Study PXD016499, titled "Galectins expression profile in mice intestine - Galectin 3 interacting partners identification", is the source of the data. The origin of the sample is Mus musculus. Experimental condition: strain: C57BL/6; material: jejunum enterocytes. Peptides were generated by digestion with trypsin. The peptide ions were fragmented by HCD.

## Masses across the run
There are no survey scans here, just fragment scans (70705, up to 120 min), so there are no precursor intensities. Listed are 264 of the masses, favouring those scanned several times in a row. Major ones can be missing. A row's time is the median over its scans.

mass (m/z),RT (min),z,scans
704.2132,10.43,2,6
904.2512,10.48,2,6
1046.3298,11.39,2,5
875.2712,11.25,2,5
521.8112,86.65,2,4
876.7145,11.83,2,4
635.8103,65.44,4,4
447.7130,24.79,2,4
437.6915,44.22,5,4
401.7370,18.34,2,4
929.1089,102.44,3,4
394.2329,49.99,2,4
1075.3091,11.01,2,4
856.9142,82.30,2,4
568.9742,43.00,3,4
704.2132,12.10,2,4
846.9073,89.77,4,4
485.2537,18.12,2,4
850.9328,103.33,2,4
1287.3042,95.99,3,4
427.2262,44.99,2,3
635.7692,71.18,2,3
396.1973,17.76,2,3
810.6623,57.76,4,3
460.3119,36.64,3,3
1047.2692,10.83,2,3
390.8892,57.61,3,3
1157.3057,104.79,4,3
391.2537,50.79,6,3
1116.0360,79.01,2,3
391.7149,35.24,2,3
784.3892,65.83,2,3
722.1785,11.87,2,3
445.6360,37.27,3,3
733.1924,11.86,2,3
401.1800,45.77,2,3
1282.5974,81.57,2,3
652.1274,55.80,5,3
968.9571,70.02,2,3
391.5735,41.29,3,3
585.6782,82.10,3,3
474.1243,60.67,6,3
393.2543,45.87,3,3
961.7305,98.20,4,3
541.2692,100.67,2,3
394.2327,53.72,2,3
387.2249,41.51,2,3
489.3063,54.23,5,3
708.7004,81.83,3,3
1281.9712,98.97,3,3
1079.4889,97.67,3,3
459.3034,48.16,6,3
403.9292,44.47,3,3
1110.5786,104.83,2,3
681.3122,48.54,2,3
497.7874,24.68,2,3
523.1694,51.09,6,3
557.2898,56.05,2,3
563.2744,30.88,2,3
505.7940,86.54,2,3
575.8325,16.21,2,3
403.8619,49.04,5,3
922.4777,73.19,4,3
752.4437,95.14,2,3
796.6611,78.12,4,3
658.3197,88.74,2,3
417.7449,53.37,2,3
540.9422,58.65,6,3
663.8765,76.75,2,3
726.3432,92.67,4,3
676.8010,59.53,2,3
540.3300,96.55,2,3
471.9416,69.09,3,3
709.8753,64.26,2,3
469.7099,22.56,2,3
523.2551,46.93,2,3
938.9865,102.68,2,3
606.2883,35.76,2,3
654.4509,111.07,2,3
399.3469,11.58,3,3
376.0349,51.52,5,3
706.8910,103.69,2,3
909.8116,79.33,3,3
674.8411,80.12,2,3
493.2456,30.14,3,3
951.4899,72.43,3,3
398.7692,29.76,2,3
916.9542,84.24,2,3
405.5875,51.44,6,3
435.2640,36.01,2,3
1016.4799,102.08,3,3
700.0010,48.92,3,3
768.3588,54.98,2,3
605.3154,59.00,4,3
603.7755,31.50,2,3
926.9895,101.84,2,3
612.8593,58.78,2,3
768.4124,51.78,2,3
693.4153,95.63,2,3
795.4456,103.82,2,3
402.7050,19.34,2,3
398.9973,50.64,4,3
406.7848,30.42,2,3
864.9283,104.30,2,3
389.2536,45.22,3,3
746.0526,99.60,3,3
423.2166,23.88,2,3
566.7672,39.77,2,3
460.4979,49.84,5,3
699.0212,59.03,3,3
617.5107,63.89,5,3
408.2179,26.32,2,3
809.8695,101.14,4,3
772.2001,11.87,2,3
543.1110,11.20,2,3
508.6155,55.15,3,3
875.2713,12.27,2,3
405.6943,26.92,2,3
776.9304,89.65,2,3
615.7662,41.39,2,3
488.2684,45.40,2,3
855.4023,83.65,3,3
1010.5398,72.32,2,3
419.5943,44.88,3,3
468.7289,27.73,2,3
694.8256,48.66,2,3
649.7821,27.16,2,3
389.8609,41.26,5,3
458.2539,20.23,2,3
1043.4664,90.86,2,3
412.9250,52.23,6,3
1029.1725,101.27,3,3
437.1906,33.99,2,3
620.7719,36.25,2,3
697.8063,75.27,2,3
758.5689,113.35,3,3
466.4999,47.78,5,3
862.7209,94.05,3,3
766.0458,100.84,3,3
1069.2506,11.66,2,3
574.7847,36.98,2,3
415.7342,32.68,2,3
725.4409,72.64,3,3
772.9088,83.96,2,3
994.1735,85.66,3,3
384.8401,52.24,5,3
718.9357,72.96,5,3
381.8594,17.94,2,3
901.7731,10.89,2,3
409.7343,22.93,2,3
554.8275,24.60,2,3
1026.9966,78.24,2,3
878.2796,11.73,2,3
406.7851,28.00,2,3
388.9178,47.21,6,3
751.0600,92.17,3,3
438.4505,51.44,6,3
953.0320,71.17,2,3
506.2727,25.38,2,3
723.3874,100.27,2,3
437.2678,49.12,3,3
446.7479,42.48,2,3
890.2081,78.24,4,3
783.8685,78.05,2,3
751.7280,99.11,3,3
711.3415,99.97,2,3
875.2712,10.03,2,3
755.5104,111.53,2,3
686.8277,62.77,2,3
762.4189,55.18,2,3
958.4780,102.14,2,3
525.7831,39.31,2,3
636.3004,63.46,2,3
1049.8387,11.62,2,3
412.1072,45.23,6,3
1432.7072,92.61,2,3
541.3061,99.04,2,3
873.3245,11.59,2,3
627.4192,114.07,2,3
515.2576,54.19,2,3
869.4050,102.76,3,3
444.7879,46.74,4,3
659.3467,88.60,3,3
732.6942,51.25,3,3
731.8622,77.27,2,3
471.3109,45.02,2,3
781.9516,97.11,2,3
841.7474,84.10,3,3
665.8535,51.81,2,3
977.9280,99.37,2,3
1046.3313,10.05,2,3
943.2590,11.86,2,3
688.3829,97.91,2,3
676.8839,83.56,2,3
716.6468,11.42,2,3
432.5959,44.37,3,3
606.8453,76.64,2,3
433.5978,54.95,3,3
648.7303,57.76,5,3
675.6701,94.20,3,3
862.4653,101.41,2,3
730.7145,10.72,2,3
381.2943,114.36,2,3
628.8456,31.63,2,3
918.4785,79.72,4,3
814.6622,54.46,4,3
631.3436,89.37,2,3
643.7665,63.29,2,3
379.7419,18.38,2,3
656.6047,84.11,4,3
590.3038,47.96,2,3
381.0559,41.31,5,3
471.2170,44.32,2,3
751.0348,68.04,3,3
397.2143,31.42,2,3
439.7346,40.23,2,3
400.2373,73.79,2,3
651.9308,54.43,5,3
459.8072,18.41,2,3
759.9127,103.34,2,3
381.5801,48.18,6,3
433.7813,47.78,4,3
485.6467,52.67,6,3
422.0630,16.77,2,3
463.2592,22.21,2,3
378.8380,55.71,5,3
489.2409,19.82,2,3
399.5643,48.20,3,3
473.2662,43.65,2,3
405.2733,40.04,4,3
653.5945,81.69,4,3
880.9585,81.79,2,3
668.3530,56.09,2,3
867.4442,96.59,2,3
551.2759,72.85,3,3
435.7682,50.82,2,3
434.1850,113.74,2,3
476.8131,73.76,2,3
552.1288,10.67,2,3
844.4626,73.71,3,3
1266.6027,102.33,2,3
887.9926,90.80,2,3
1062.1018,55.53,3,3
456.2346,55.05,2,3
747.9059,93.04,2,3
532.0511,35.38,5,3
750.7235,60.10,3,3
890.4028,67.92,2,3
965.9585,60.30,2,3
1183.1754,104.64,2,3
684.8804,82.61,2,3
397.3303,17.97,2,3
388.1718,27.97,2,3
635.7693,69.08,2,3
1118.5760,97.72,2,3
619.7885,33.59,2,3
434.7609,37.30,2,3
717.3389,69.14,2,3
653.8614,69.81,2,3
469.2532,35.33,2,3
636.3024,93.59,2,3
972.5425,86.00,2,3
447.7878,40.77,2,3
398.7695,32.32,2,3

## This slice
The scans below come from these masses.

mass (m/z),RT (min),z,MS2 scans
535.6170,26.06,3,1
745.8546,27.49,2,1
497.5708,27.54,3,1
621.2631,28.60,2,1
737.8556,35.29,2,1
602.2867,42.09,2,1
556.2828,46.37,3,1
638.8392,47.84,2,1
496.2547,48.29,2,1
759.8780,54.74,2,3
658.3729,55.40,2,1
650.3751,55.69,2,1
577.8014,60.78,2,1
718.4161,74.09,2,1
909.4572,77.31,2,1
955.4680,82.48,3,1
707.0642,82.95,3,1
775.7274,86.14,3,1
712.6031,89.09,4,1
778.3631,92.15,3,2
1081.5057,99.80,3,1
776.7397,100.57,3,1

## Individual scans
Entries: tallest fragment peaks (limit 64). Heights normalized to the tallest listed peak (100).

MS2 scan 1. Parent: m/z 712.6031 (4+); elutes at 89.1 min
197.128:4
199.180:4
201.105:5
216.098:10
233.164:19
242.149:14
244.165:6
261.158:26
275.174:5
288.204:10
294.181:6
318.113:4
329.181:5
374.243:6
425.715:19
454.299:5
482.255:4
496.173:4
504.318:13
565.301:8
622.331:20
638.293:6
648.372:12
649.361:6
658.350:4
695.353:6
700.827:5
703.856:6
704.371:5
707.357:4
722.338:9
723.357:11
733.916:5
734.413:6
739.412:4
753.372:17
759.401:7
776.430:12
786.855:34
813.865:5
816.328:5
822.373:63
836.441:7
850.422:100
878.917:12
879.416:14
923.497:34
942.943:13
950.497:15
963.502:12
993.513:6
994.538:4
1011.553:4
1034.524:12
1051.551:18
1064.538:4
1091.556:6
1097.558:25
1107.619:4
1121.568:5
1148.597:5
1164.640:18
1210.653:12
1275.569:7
ID: DQHDTFFLRDPAEALQLPMGYVQR [0.90]
Marked peaks:
565.30 → y4
622.33 → y5
753.37 → y6
850.42 → y7
425.72 → y7^2+
963.50 → y8
482.26 → y8^2+
1091.56 → y9
496.17 → b4
1275.57 → b10
638.29 → b10^2+
722.34 → b12^2+
786.86 → b13^2+
822.37 → b14^2+
878.92 → b15^2+
942.94 → b16^2+
813.87 → b14-NH3^2+
216.10 → a2
233.16 → int FL-CO
242.15 → int LQ
261.16 → int FL
879.42 → b15^2+ isotope

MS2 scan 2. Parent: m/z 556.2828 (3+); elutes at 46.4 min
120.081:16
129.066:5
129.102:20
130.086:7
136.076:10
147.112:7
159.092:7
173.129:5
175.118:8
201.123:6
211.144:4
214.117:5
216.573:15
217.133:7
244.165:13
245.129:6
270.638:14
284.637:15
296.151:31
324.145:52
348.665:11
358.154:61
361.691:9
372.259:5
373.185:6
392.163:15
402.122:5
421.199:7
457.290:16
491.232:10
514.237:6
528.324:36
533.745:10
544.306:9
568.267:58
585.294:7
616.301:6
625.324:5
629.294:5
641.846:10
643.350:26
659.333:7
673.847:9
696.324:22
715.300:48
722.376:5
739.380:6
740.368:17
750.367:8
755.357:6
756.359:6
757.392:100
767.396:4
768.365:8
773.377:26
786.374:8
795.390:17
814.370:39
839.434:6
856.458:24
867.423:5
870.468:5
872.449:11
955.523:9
ID: HWPFQVVNDGDKPK [0.99]
Marked peaks:
147.11 → y1
244.17 → y2
372.26 → y3
544.31 → y5
659.33 → y6
773.38 → y7
872.45 → y8
324.15 → b2
421.20 → b3
568.27 → b4
284.64 → b4^2+
696.32 → b5
348.67 → b5^2+
795.39 → b6
129.10 → y1-H2O
130.09 → y1-NH3
755.36 → y7-H2O
756.36 → y7-NH3
296.15 → a2
767.40 → a6
373.19 → int PFQ
402.12 → int NDGD
120.08 → Imm-F
159.09 → Imm-W

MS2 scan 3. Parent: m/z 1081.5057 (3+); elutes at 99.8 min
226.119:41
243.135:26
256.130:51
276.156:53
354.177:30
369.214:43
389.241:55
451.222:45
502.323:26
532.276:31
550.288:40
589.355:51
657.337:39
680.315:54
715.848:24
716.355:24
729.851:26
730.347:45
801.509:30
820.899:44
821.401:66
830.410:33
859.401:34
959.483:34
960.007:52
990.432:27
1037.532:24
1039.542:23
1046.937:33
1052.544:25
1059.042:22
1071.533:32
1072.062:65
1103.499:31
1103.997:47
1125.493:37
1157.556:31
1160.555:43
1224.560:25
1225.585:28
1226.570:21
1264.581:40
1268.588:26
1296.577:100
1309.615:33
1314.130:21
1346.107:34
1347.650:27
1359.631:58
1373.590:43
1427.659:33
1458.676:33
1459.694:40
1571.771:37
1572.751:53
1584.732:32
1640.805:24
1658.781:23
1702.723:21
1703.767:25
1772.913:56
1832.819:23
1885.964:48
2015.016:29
ID: VSSLYVGSELLNFEETVTM[Oxidation]HESDTFSFR selected as M+2 [0.90]
Marked peaks:
657.34 → y5
859.40 → y7
1125.49 → y9
1373.59 → y11
1702.72 → y14
1046.94 → y17^2+
1103.50 → y18^2+
1224.56 → y20^2+
1296.58 → y22^2+
1346.11 → y23^2+
1427.66 → y24^2+
550.29 → b5
1264.58 → y22-CH4SO^2+
256.13 → b3-H2O
369.21 → b4-H2O
532.28 → b5-H2O
1226.57 → b22-NH3^2+
451.22 → int SSLY
1104.00 → y18^2+ isotope

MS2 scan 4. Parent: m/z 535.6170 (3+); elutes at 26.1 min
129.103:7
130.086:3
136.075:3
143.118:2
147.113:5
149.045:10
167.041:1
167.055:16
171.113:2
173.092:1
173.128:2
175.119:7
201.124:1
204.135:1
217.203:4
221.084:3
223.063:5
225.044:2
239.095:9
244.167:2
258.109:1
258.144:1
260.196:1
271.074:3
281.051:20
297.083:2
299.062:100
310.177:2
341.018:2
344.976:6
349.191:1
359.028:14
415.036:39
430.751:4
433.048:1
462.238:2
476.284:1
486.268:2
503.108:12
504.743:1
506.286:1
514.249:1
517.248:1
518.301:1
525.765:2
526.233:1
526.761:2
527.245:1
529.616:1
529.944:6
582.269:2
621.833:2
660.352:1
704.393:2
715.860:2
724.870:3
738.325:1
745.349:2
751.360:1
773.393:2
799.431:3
ID: REIGSSDREVLTSR [0.90]
Marked peaks:
175.12 → y1
476.28 → y4
704.39 → y6
430.75 → y7^2+
660.35 → y12^2+
724.87 → y13^2+
745.35 → b7
621.83 → b11^2+
715.86 → b13^2+
529.62 → parent-H2O^3+
529.94 → parent-NH3^3+

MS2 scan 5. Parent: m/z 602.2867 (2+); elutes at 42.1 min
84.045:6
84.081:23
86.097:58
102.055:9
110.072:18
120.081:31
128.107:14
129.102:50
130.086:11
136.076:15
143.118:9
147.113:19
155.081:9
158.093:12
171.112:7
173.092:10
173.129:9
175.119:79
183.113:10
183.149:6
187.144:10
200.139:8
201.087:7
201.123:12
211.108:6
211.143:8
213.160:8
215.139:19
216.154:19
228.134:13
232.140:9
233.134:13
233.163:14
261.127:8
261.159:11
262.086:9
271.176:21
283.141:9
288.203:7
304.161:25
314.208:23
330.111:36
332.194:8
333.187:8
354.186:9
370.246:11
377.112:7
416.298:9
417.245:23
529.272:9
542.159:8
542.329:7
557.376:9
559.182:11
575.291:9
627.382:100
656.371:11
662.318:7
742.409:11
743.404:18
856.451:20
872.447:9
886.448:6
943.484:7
ID: EAM[Oxidation]NDPLLER [0.99]
Marked peaks:
175.12 → y1
304.16 → y2
417.25 → y3
627.38 → y5
742.41 → y6
856.45 → y7
201.09 → b2
158.09 → y1-NH3
330.11 → b3-H2O
559.18 → b5-H2O
102.06 → a1
173.09 → a2
377.11 → int M[Oxidation]ND
84.05 → Imm-E-H2O
86.10 → Imm-L/I

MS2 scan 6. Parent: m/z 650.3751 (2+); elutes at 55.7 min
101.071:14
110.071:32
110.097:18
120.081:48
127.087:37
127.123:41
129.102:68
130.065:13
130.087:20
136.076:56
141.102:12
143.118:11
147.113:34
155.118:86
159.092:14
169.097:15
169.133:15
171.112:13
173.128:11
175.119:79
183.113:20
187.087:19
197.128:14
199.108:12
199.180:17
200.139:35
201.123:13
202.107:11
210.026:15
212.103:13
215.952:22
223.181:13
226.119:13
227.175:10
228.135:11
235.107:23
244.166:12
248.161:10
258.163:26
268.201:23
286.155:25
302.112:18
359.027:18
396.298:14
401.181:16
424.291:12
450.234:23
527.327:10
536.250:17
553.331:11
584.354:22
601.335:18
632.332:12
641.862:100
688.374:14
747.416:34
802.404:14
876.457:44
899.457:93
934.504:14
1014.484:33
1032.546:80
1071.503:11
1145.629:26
ID: [Delta:H(2)C(2)]-KLGVEYGPAAIR [0.65]; alternatively anything else [0.35]
Marked peaks:
175.12 → y1
527.33 → y5
584.35 → y6
747.42 → y7
876.46 → y8
1032.55 → y10
1145.63 → y11
155.12 → b1
268.20 → b2
424.29 → b4
553.33 → b5
127.12 → a1
396.30 → a4
641.86 → parent-NH3^2+
226.12 → int GPA
136.08 → Imm-Y

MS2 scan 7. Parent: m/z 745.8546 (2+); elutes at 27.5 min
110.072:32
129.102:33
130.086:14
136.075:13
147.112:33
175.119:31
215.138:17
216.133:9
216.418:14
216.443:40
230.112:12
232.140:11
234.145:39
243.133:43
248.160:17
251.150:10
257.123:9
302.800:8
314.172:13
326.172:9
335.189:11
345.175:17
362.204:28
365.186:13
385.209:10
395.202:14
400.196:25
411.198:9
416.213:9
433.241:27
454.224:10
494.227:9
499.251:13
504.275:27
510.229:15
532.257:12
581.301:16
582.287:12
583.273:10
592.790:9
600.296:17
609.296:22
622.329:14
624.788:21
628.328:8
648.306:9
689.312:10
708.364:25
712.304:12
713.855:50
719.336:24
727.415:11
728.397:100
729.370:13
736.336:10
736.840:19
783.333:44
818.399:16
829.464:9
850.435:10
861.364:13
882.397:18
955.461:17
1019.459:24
ID: IETQHVAAM[Oxidation]EMSK [0.99]
Marked peaks:
147.11 → y1
234.15 → y2
365.19 → y3
494.23 → y4
712.30 → y6
783.33 → y7
882.40 → y8
1019.46 → y9
510.23 → y9^2+
624.79 → y11^2+
689.31 → y12^2+
243.13 → b2
609.30 → b5
708.36 → b6
850.44 → b8
129.10 → y1-H2O
130.09 → y1-NH3
216.13 → y2-H2O
719.34 → y7-CH4SO
818.40 → y8-CH4SO
955.46 → y9-CH4SO
592.79 → y11-CH4SO^2+
326.17 → b3-H2O
454.22 → b4-H2O
215.14 → a2
581.30 → a5
713.86 → parent-CH4SO^2+
736.84 → parent-H2O^2+
110.07 → Imm-H

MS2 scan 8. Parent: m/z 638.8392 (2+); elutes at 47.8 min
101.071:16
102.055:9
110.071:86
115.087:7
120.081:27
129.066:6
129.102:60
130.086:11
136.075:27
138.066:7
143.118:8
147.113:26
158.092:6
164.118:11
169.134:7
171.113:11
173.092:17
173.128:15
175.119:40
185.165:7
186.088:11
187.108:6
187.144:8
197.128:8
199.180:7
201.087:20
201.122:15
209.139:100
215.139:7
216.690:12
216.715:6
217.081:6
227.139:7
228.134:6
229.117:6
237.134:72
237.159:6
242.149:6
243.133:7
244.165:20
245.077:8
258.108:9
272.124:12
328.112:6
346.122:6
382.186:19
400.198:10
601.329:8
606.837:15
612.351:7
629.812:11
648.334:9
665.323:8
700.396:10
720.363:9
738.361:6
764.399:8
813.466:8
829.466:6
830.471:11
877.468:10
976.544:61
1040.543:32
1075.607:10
ID: HVYLVTELM[Oxidation]R [0.99]
Marked peaks:
175.12 → y1
665.32 → y5
764.40 → y6
877.47 → y7
1040.54 → y8
237.13 → b2
400.20 → b3
612.35 → b5
158.09 → y1-NH3
601.33 → y5-CH4SO
700.40 → y6-CH4SO
976.54 → y8-CH4SO
1075.61 → y9-CH4SO
382.19 → b3-H2O
209.14 → a2
606.84 → parent-CH4SO^2+
173.13 → int VT-CO
201.12 → int VT
215.14 → int EL-CO
243.13 → int EL
102.06 → Imm-E
110.07 → Imm-H
136.08 → Imm-Y

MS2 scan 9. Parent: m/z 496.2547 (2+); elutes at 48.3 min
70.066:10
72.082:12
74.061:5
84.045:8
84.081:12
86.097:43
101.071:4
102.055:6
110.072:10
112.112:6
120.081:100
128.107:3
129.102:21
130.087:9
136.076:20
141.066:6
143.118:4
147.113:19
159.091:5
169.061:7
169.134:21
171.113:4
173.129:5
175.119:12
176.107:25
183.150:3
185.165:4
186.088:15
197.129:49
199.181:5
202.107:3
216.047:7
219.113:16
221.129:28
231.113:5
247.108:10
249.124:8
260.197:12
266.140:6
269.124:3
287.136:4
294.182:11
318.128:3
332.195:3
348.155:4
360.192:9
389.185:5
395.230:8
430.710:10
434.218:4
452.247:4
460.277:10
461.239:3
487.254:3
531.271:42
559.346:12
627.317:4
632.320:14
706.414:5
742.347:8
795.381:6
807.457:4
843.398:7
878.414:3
ID: [Delta:H(2)C(2)]-LGYTPVC[Carbamidomethyl]R [0.80]; alternatively anything else [0.20]
Marked peaks:
175.12 → y1
434.22 → y3
531.27 → y4
266.14 → y4^2+
632.32 → y5
795.38 → y6
197.13 → b2
360.19 → b3
461.24 → b4
112.11 → a1
169.13 → a2
332.20 → a3
487.25 → parent-H2O^2+
70.07 → Imm-P
72.08 → Imm-V
74.06 → Imm-T
86.10 → Imm-L/I
136.08 → Imm-Y

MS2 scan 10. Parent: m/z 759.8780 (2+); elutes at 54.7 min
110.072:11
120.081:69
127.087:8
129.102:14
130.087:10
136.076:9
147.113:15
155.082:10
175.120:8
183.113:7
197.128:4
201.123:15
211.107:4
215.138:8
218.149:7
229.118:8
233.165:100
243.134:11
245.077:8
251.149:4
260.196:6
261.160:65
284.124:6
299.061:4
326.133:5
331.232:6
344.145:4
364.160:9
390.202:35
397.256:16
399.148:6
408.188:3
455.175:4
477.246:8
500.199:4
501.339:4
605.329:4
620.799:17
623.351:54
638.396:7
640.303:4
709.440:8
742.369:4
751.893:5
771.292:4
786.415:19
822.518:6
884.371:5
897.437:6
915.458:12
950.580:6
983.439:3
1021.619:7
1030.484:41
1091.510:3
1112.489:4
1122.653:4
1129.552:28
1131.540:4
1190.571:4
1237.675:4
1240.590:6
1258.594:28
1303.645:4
ID: FLEVDEYPEHIK [0.99]
Marked peaks:
147.11 → y1
260.20 → y2
397.26 → y3
623.35 → y5
786.42 → y6
915.46 → y7
1030.48 → y8
1129.55 → y9
1258.59 → y10
261.16 → b2
390.20 → b3
129.10 → y1-H2O
130.09 → y1-NH3
1240.59 → y10-H2O
620.80 → y10-H2O^2+
233.17 → a2
201.12 → int EV-CO
211.11 → int EV-H2O
215.14 → int LE-CO
229.12 → int EV
243.13 → int LE
245.08 → int DE
251.15 → int HI
326.13 → int EVD-H2O
344.15 → int EVD
364.16 → int PEH
477.25 → int PEHI
110.07 → Imm-H
120.08 → Imm-F
136.08 → Imm-Y

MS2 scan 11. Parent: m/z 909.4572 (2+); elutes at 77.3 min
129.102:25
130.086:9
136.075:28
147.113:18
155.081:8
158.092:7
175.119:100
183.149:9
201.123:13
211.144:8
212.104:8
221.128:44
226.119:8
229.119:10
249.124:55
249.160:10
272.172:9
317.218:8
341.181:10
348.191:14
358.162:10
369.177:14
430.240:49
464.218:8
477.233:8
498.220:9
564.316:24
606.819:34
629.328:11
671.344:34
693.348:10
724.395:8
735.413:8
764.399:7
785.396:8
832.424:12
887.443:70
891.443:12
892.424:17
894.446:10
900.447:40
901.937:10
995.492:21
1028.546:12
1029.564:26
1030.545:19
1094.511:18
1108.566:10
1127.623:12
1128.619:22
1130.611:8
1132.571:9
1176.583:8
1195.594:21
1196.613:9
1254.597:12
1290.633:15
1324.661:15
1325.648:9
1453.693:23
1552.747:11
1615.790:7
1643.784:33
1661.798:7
ID: TFVEESIYREFLER [0.99]
Marked peaks:
175.12 → y1
564.32 → y4
693.35 → y5
606.82 → y9^2+
671.34 → y10^2+
785.40 → y12^2+
249.12 → b2
348.19 → b3
477.23 → b4
1254.60 → b10
1643.78 → b13
158.09 → y1-NH3
832.42 → y6-NH3
995.49 → y7-NH3
1108.57 → y8-NH3
1195.59 → y9-NH3
1324.66 → y10-NH3
1453.69 → y11-NH3
1552.75 → y12-NH3
221.13 → a2
1615.79 → a13
900.45 → parent-H2O^2+
201.12 → int SI
229.12 → int VE
358.16 → int VEE
136.08 → Imm-Y

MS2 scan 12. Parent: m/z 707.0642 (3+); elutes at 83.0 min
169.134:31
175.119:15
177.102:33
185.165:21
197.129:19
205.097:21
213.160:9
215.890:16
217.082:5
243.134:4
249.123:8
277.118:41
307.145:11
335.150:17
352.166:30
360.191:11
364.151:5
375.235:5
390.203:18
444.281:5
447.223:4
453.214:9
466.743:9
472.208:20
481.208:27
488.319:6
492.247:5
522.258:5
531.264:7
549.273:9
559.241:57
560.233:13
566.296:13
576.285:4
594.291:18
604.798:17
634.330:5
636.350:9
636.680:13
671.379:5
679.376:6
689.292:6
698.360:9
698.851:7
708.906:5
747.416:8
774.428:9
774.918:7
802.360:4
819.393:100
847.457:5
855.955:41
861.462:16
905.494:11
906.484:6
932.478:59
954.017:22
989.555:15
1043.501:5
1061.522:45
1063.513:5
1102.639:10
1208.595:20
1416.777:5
ID: VLPVYMNSLLKNC[Carbamidomethyl]VLLSR [0.99]
Marked peaks:
175.12 → y1
375.24 → y3
488.32 → y4
747.42 → y6
861.46 → y7
989.56 → y8
1102.64 → y9
708.91 → y12^2+
774.43 → y13^2+
855.96 → y14^2+
905.49 → y15^2+
954.02 → y16^2+
636.35 → y16^3+
213.16 → b2
185.17 → a2
636.68 → y16^3+ isotope
Another precursor seems to contribute: GFFELLFSHC[Carbamidomethyl]R (2+, m/z 706.84): b2 205.10, y2 335.15, b3 352.17, y3 472.21, b4 481.21, y4 559.24, b5 594.29, y6 819.39, y7 932.48, y8 1061.52, y9 1208.60

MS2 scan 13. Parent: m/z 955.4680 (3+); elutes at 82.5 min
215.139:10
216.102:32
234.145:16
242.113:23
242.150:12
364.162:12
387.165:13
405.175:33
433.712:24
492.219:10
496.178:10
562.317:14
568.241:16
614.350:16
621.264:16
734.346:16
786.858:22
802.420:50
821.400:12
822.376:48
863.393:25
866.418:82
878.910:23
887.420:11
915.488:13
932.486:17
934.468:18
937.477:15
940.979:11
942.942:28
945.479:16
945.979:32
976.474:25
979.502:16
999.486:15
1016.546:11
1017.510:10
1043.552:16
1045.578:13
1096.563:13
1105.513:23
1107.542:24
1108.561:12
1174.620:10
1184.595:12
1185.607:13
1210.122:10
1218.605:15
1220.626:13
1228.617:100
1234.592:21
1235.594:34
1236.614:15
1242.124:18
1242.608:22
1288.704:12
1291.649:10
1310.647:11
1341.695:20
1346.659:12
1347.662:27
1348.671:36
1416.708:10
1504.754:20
ID: DQHDTFFLRDPAEALQLPM[Oxidation]GYVQR selected as M+1 [0.85]; alternatively anything else [0.15]
Marked peaks:
866.42 → y7
433.71 → y7^2+
979.50 → y8
1107.54 → y9
1220.63 → y10
1184.60 → y20^2+
1242.12 → y21^2+
1310.65 → y22^2+
496.18 → b4
786.86 → b13^2+
822.38 → b14^2+
878.91 → b15^2+
942.94 → b16^2+
999.49 → b17^2+
802.42 → y7-CH4SO
1210.12 → y21-CH4SO^2+
216.10 → a2

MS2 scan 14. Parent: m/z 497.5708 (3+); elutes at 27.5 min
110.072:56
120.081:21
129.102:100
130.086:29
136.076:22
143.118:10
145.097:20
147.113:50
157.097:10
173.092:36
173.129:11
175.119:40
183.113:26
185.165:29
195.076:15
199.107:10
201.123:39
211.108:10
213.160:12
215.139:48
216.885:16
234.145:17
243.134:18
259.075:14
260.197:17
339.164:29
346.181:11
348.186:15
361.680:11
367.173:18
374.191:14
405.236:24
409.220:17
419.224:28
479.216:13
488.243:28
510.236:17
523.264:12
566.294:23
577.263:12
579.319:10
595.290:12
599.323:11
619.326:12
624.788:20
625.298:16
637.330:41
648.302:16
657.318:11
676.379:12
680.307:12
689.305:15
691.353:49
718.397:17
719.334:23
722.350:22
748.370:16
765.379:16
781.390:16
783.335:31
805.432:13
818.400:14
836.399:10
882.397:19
Same neutral mass as scan 7, at another charge and at about the same time. The peaks in common include that scan's b2, y1, y2, y7, y8, y9^2+, y11^2+ and y12^2+.
ID: IETQHVAAM[Oxidation]EMSK [0.75]; alternatively IETQHVAAMEM[Oxidation]SK [0.25]
The peaks do not settle the modification site.
Marked peaks, assuming the first:
147.11 → y1
234.15 → y2
783.34 → y7
882.40 → y8
510.24 → y9^2+
624.79 → y11^2+
689.31 → y12^2+
243.13 → b2
129.10 → y1-H2O
130.09 → y1-NH3
577.26 → y5-CH4SO
648.30 → y6-CH4SO
719.33 → y7-CH4SO
680.31 → y12-H2O^2+
215.14 → a2
367.17 → int TQH
110.07 → Imm-H

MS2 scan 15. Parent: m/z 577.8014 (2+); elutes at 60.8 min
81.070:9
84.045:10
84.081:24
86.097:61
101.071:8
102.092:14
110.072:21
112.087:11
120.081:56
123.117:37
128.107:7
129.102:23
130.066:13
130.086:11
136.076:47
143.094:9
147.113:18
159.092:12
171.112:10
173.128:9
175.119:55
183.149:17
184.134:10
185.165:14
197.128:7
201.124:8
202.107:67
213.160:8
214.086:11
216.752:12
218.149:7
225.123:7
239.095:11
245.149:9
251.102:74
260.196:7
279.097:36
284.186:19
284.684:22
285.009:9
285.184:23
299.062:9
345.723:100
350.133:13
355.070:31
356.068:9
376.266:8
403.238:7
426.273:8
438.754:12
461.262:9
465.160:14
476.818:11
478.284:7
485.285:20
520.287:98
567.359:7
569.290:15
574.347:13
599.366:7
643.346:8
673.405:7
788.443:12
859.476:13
ID: DYADVLFRR [0.99]
Marked peaks:
175.12 → y1
478.28 → y3
345.72 → y5^2+
403.24 → y6^2+
438.75 → y7^2+
520.29 → y8^2+
279.10 → b2
350.13 → b3
465.16 → b4
461.26 → y3-NH3
574.35 → y4-NH3
788.44 → y6-NH3
859.48 → y7-NH3
251.10 → a2
569.29 → parent-NH3^2+
185.17 → int VL-CO
213.16 → int VL
86.10 → Imm-L/I
112.09 → Imm-R-NH3
120.08 → Imm-F
136.08 → Imm-Y

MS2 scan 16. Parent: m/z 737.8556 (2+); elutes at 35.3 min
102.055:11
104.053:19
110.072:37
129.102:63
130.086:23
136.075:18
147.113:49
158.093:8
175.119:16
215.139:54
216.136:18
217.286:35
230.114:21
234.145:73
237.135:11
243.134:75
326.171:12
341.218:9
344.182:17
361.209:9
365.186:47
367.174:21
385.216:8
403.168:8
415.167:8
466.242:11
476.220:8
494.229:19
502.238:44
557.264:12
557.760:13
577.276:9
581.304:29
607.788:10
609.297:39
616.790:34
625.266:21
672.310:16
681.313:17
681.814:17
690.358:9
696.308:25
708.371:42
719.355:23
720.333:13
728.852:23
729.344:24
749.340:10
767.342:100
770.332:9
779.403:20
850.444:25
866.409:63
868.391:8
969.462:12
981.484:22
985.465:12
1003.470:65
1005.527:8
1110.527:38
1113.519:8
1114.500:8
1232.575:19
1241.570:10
Against scan 7, this peptide measures about 16.00 Da lighter. Shared peaks include scan 7's b2, b5, b6, b8, y1, y2, y3 and y4. Shifted by that mass, divided by the ion's charge: scan 7's y6 to 696.31, y7 to 767.34, y8 to 866.41, y9 to 1003.47, y9^2+ to 502.24.
ID: IETQHVAAMEMSK [0.99]
Marked peaks:
147.11 → y1
234.15 → y2
365.19 → y3
494.23 → y4
625.27 → y5
696.31 → y6
767.34 → y7
866.41 → y8
1003.47 → y9
502.24 → y9^2+
1232.58 → y11
616.79 → y11^2+
681.31 → y12^2+
243.13 → b2
344.18 → b3
609.30 → b5
708.37 → b6
779.40 → b7
850.44 → b8
981.48 → b9
1110.53 → b10
1241.57 → b11
129.10 → y1-H2O
130.09 → y1-NH3
216.14 → y2-H2O
476.22 → y4-H2O
749.34 → y7-H2O
985.47 → y9-H2O
1113.52 → y10-H2O
1114.50 → y10-NH3
557.26 → y10-H2O^2+
557.76 → y10-NH3^2+
607.79 → y11-H2O^2+
672.31 → y12-H2O^2+
326.17 → b3-H2O
690.36 → b6-H2O
215.14 → a2
581.30 → a5
728.85 → parent-H2O^2+
729.34 → parent-NH3^2+
230.11 → int TQ
237.14 → int HV
367.17 → int TQH
403.17 → int AAME
466.24 → int TQHV
102.06 → Imm-E
104.05 → Imm-M
110.07 → Imm-H
681.81 → y12^2+ isotope

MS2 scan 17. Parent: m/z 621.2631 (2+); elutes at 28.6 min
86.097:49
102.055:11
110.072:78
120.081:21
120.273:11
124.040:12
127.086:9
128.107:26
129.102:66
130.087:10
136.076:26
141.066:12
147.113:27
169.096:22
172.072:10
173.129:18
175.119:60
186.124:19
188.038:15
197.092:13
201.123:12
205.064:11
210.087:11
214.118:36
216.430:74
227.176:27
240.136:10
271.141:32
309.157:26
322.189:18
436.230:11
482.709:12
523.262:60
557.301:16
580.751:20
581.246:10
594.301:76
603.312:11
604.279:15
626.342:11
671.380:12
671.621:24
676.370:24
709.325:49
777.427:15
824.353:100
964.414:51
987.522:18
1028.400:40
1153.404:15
ID: VNGM[Oxidation]DDASNFR [0.99]
Marked peaks:
175.12 → y1
322.19 → y2
436.23 → y3
523.26 → y4
594.30 → y5
709.33 → y6
824.35 → y7
1028.40 → y9
214.12 → b2
271.14 → b3
964.41 → y9-CH4SO
197.09 → b2-NH3
186.12 → a2
120.08 → Imm-F

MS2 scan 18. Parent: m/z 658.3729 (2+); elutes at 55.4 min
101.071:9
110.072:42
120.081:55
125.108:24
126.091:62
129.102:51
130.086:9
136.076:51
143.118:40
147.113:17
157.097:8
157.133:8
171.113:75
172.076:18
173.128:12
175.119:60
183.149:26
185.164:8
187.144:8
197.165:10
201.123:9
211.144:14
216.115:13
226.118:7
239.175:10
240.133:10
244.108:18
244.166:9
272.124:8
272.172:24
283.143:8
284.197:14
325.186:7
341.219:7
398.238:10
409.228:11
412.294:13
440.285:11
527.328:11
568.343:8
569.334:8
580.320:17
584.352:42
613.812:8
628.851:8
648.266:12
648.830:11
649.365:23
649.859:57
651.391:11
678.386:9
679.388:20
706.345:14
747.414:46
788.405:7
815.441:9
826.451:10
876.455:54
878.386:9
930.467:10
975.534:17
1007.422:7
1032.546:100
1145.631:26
ID: [Acetyl]-KLGVEYGPAAIR [0.80]; alternatively K[Acetyl]LGVEYGPAAIR [0.10]
The peaks do not settle the modification site.
Marked peaks, assuming the first:
175.12 → y1
527.33 → y5
584.35 → y6
747.41 → y7
876.46 → y8
975.53 → y9
1032.55 → y10
1145.63 → y11
171.11 → b1
284.20 → b2
341.22 → b3
440.29 → b4
569.33 → b5
143.12 → a1
412.29 → a4
649.37 → parent-H2O^2+
649.86 → parent-NH3^2+
129.10 → int GV-CO
157.10 → int GV
226.12 → int GPA
240.13 → int PAA
136.08 → Imm-Y

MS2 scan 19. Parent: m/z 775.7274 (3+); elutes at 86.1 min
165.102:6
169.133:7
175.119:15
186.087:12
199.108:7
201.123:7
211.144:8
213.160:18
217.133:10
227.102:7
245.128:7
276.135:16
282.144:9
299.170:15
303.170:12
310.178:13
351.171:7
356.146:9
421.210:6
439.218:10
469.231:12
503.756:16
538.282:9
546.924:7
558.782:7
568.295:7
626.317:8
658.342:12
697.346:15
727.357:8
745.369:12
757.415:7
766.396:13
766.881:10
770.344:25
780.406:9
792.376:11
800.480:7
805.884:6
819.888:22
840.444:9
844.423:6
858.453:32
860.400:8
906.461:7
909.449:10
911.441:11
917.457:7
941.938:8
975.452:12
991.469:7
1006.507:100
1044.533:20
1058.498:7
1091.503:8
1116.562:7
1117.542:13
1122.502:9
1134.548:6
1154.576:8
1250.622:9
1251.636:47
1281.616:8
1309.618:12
ID: SAEKEISLWFQPEELVEYK [0.99]
Marked peaks:
310.18 → y2
439.22 → y3
538.28 → y4
780.41 → y6
909.45 → y7
1006.51 → y8
503.76 → y8^2+
1134.55 → y9
1281.62 → y10
658.34 → b6
745.37 → b7
858.45 → b8
1044.53 → b9
421.21 → y3-H2O
1116.56 → y9-H2O
1117.54 → y9-NH3
558.78 → y9-H2O^2+
727.36 → b7-H2O
840.44 → b8-H2O
356.15 → int PEE
469.23 → int PEEL
568.30 → int PEELV

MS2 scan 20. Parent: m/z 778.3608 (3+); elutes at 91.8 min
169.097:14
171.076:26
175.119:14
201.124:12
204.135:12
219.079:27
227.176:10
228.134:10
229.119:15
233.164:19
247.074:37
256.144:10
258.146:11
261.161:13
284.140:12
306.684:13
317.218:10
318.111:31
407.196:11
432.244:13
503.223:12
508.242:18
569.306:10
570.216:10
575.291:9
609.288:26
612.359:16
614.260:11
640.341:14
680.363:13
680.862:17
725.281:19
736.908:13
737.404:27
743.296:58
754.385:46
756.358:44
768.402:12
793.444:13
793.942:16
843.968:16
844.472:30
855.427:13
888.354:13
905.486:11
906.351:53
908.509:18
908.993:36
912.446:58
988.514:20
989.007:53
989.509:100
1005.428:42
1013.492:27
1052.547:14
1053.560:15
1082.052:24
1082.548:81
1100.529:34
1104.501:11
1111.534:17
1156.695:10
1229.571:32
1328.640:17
ID: [Acetyl]-WGEAGAEYVVESTGVFTTMEK [0.80]; alternatively anything else [0.20]
Marked peaks:
407.20 → y3
508.24 → y4
609.29 → y5
756.36 → y6
855.43 → y7
912.45 → y8
1013.49 → y9
1100.53 → y10
1229.57 → y11
1328.64 → y12
614.26 → b6
743.30 → b7
906.35 → b8
1005.43 → b9
1104.50 → b10
258.15 → y2-H2O
725.28 → b7-H2O
888.35 → b8-H2O

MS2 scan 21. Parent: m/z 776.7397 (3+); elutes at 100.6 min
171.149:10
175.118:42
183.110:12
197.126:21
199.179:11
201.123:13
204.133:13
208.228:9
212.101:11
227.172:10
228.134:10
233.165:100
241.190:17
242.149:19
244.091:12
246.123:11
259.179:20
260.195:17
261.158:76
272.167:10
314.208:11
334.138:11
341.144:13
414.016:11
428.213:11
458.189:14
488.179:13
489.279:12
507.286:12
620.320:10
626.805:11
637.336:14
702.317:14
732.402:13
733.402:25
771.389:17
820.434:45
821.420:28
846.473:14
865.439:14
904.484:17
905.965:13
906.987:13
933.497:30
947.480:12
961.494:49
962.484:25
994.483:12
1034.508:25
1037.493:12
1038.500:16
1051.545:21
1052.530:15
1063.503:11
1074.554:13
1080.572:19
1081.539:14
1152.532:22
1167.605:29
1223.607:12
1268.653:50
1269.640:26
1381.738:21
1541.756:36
ID: LFADAGLVC[Carbamidomethyl]ITSFISPFAKDR [0.99]
Marked peaks:
175.12 → y1
489.28 → y4
733.40 → y6
820.43 → y7
933.50 → y8
1080.57 → y9
1167.61 → y10
1268.65 → y11
1381.74 → y12
1541.76 → y13
771.39 → y13^2+
905.97 → y16^2+
1034.51 → y19^2+
261.16 → b2
947.48 → b9
233.17 → a2
183.11 → int IS-H2O
201.12 → int IS
242.15 → int AGL
244.09 → int DAG
334.14 → int FAD

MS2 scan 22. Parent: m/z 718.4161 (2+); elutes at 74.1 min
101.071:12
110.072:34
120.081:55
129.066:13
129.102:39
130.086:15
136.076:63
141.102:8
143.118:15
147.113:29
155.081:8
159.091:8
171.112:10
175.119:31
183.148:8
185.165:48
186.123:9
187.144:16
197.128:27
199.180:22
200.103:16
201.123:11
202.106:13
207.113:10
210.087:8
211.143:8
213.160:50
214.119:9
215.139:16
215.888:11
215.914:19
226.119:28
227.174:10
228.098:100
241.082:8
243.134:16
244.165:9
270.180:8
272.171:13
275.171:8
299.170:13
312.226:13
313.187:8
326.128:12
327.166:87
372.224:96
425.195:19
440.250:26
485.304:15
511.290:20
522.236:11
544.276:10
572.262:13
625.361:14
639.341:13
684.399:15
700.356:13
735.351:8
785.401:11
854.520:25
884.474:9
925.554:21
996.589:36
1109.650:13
ID: [Acetyl]-ANVIAAGLAQIPQK [0.90]
Marked peaks:
147.11 → y1
275.17 → y2
372.22 → y3
485.30 → y4
684.40 → y6
854.52 → y8
925.55 → y9
996.59 → y10
1109.65 → y11
228.10 → b2
327.17 → b3
440.25 → b4
511.29 → b5
639.34 → b7
129.10 → y1-H2O
130.09 → y1-NH3
210.09 → b2-H2O
200.10 → a2
299.17 → a3
129.07 → int AG
143.12 → int GL-CO
171.11 → int GL
183.15 → int IP-CO
185.17 → int VI-CO
186.12 → int NV-CO
211.14 → int IP
213.16 → int VI
214.12 → int NV
226.12 → int PQ
313.19 → int LAQ
101.07 → Imm-Q

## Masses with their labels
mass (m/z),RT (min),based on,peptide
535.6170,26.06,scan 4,REIGSSDREVLTSR
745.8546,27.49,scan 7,IETQHVAAM[Oxidation]EMSK
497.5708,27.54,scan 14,IETQHVAAM[Oxidation]EMSK (site uncertain)
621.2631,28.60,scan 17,VNGM[Oxidation]DDASNFR
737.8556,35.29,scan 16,IETQHVAAMEMSK
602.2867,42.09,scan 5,EAM[Oxidation]NDPLLER
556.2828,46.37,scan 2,HWPFQVVNDGDKPK
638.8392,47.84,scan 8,HVYLVTELM[Oxidation]R
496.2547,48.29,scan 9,[Delta:H(2)C(2)]-LGYTPVC[Carbamidomethyl]R (uncertain)
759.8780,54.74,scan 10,FLEVDEYPEHIK
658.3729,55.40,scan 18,[Acetyl]-KLGVEYGPAAIR (site uncertain)
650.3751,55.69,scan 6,[Delta:H(2)C(2)]-KLGVEYGPAAIR (uncertain)
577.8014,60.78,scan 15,DYADVLFRR
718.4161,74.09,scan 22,[Acetyl]-ANVIAAGLAQIPQK
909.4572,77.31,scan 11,TFVEESIYREFLER
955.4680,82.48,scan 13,DQHDTFFLRDPAEALQLPM[Oxidation]GYVQR selected as M+1
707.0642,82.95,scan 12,VLPVYMNSLLKNC[Carbamidomethyl]VLLSR
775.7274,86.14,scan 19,SAEKEISLWFQPEELVEYK
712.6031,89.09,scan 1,DQHDTFFLRDPAEALQLPMGYVQR
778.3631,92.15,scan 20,[Acetyl]-WGEAGAEYVVESTGVFTTMEK (uncertain)
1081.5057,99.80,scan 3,VSSLYVGSELLNFEETVTM[Oxidation]HESDTFSFR selected as M+2
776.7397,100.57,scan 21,LFADAGLVC[Carbamidomethyl]ITSFISPFAKDR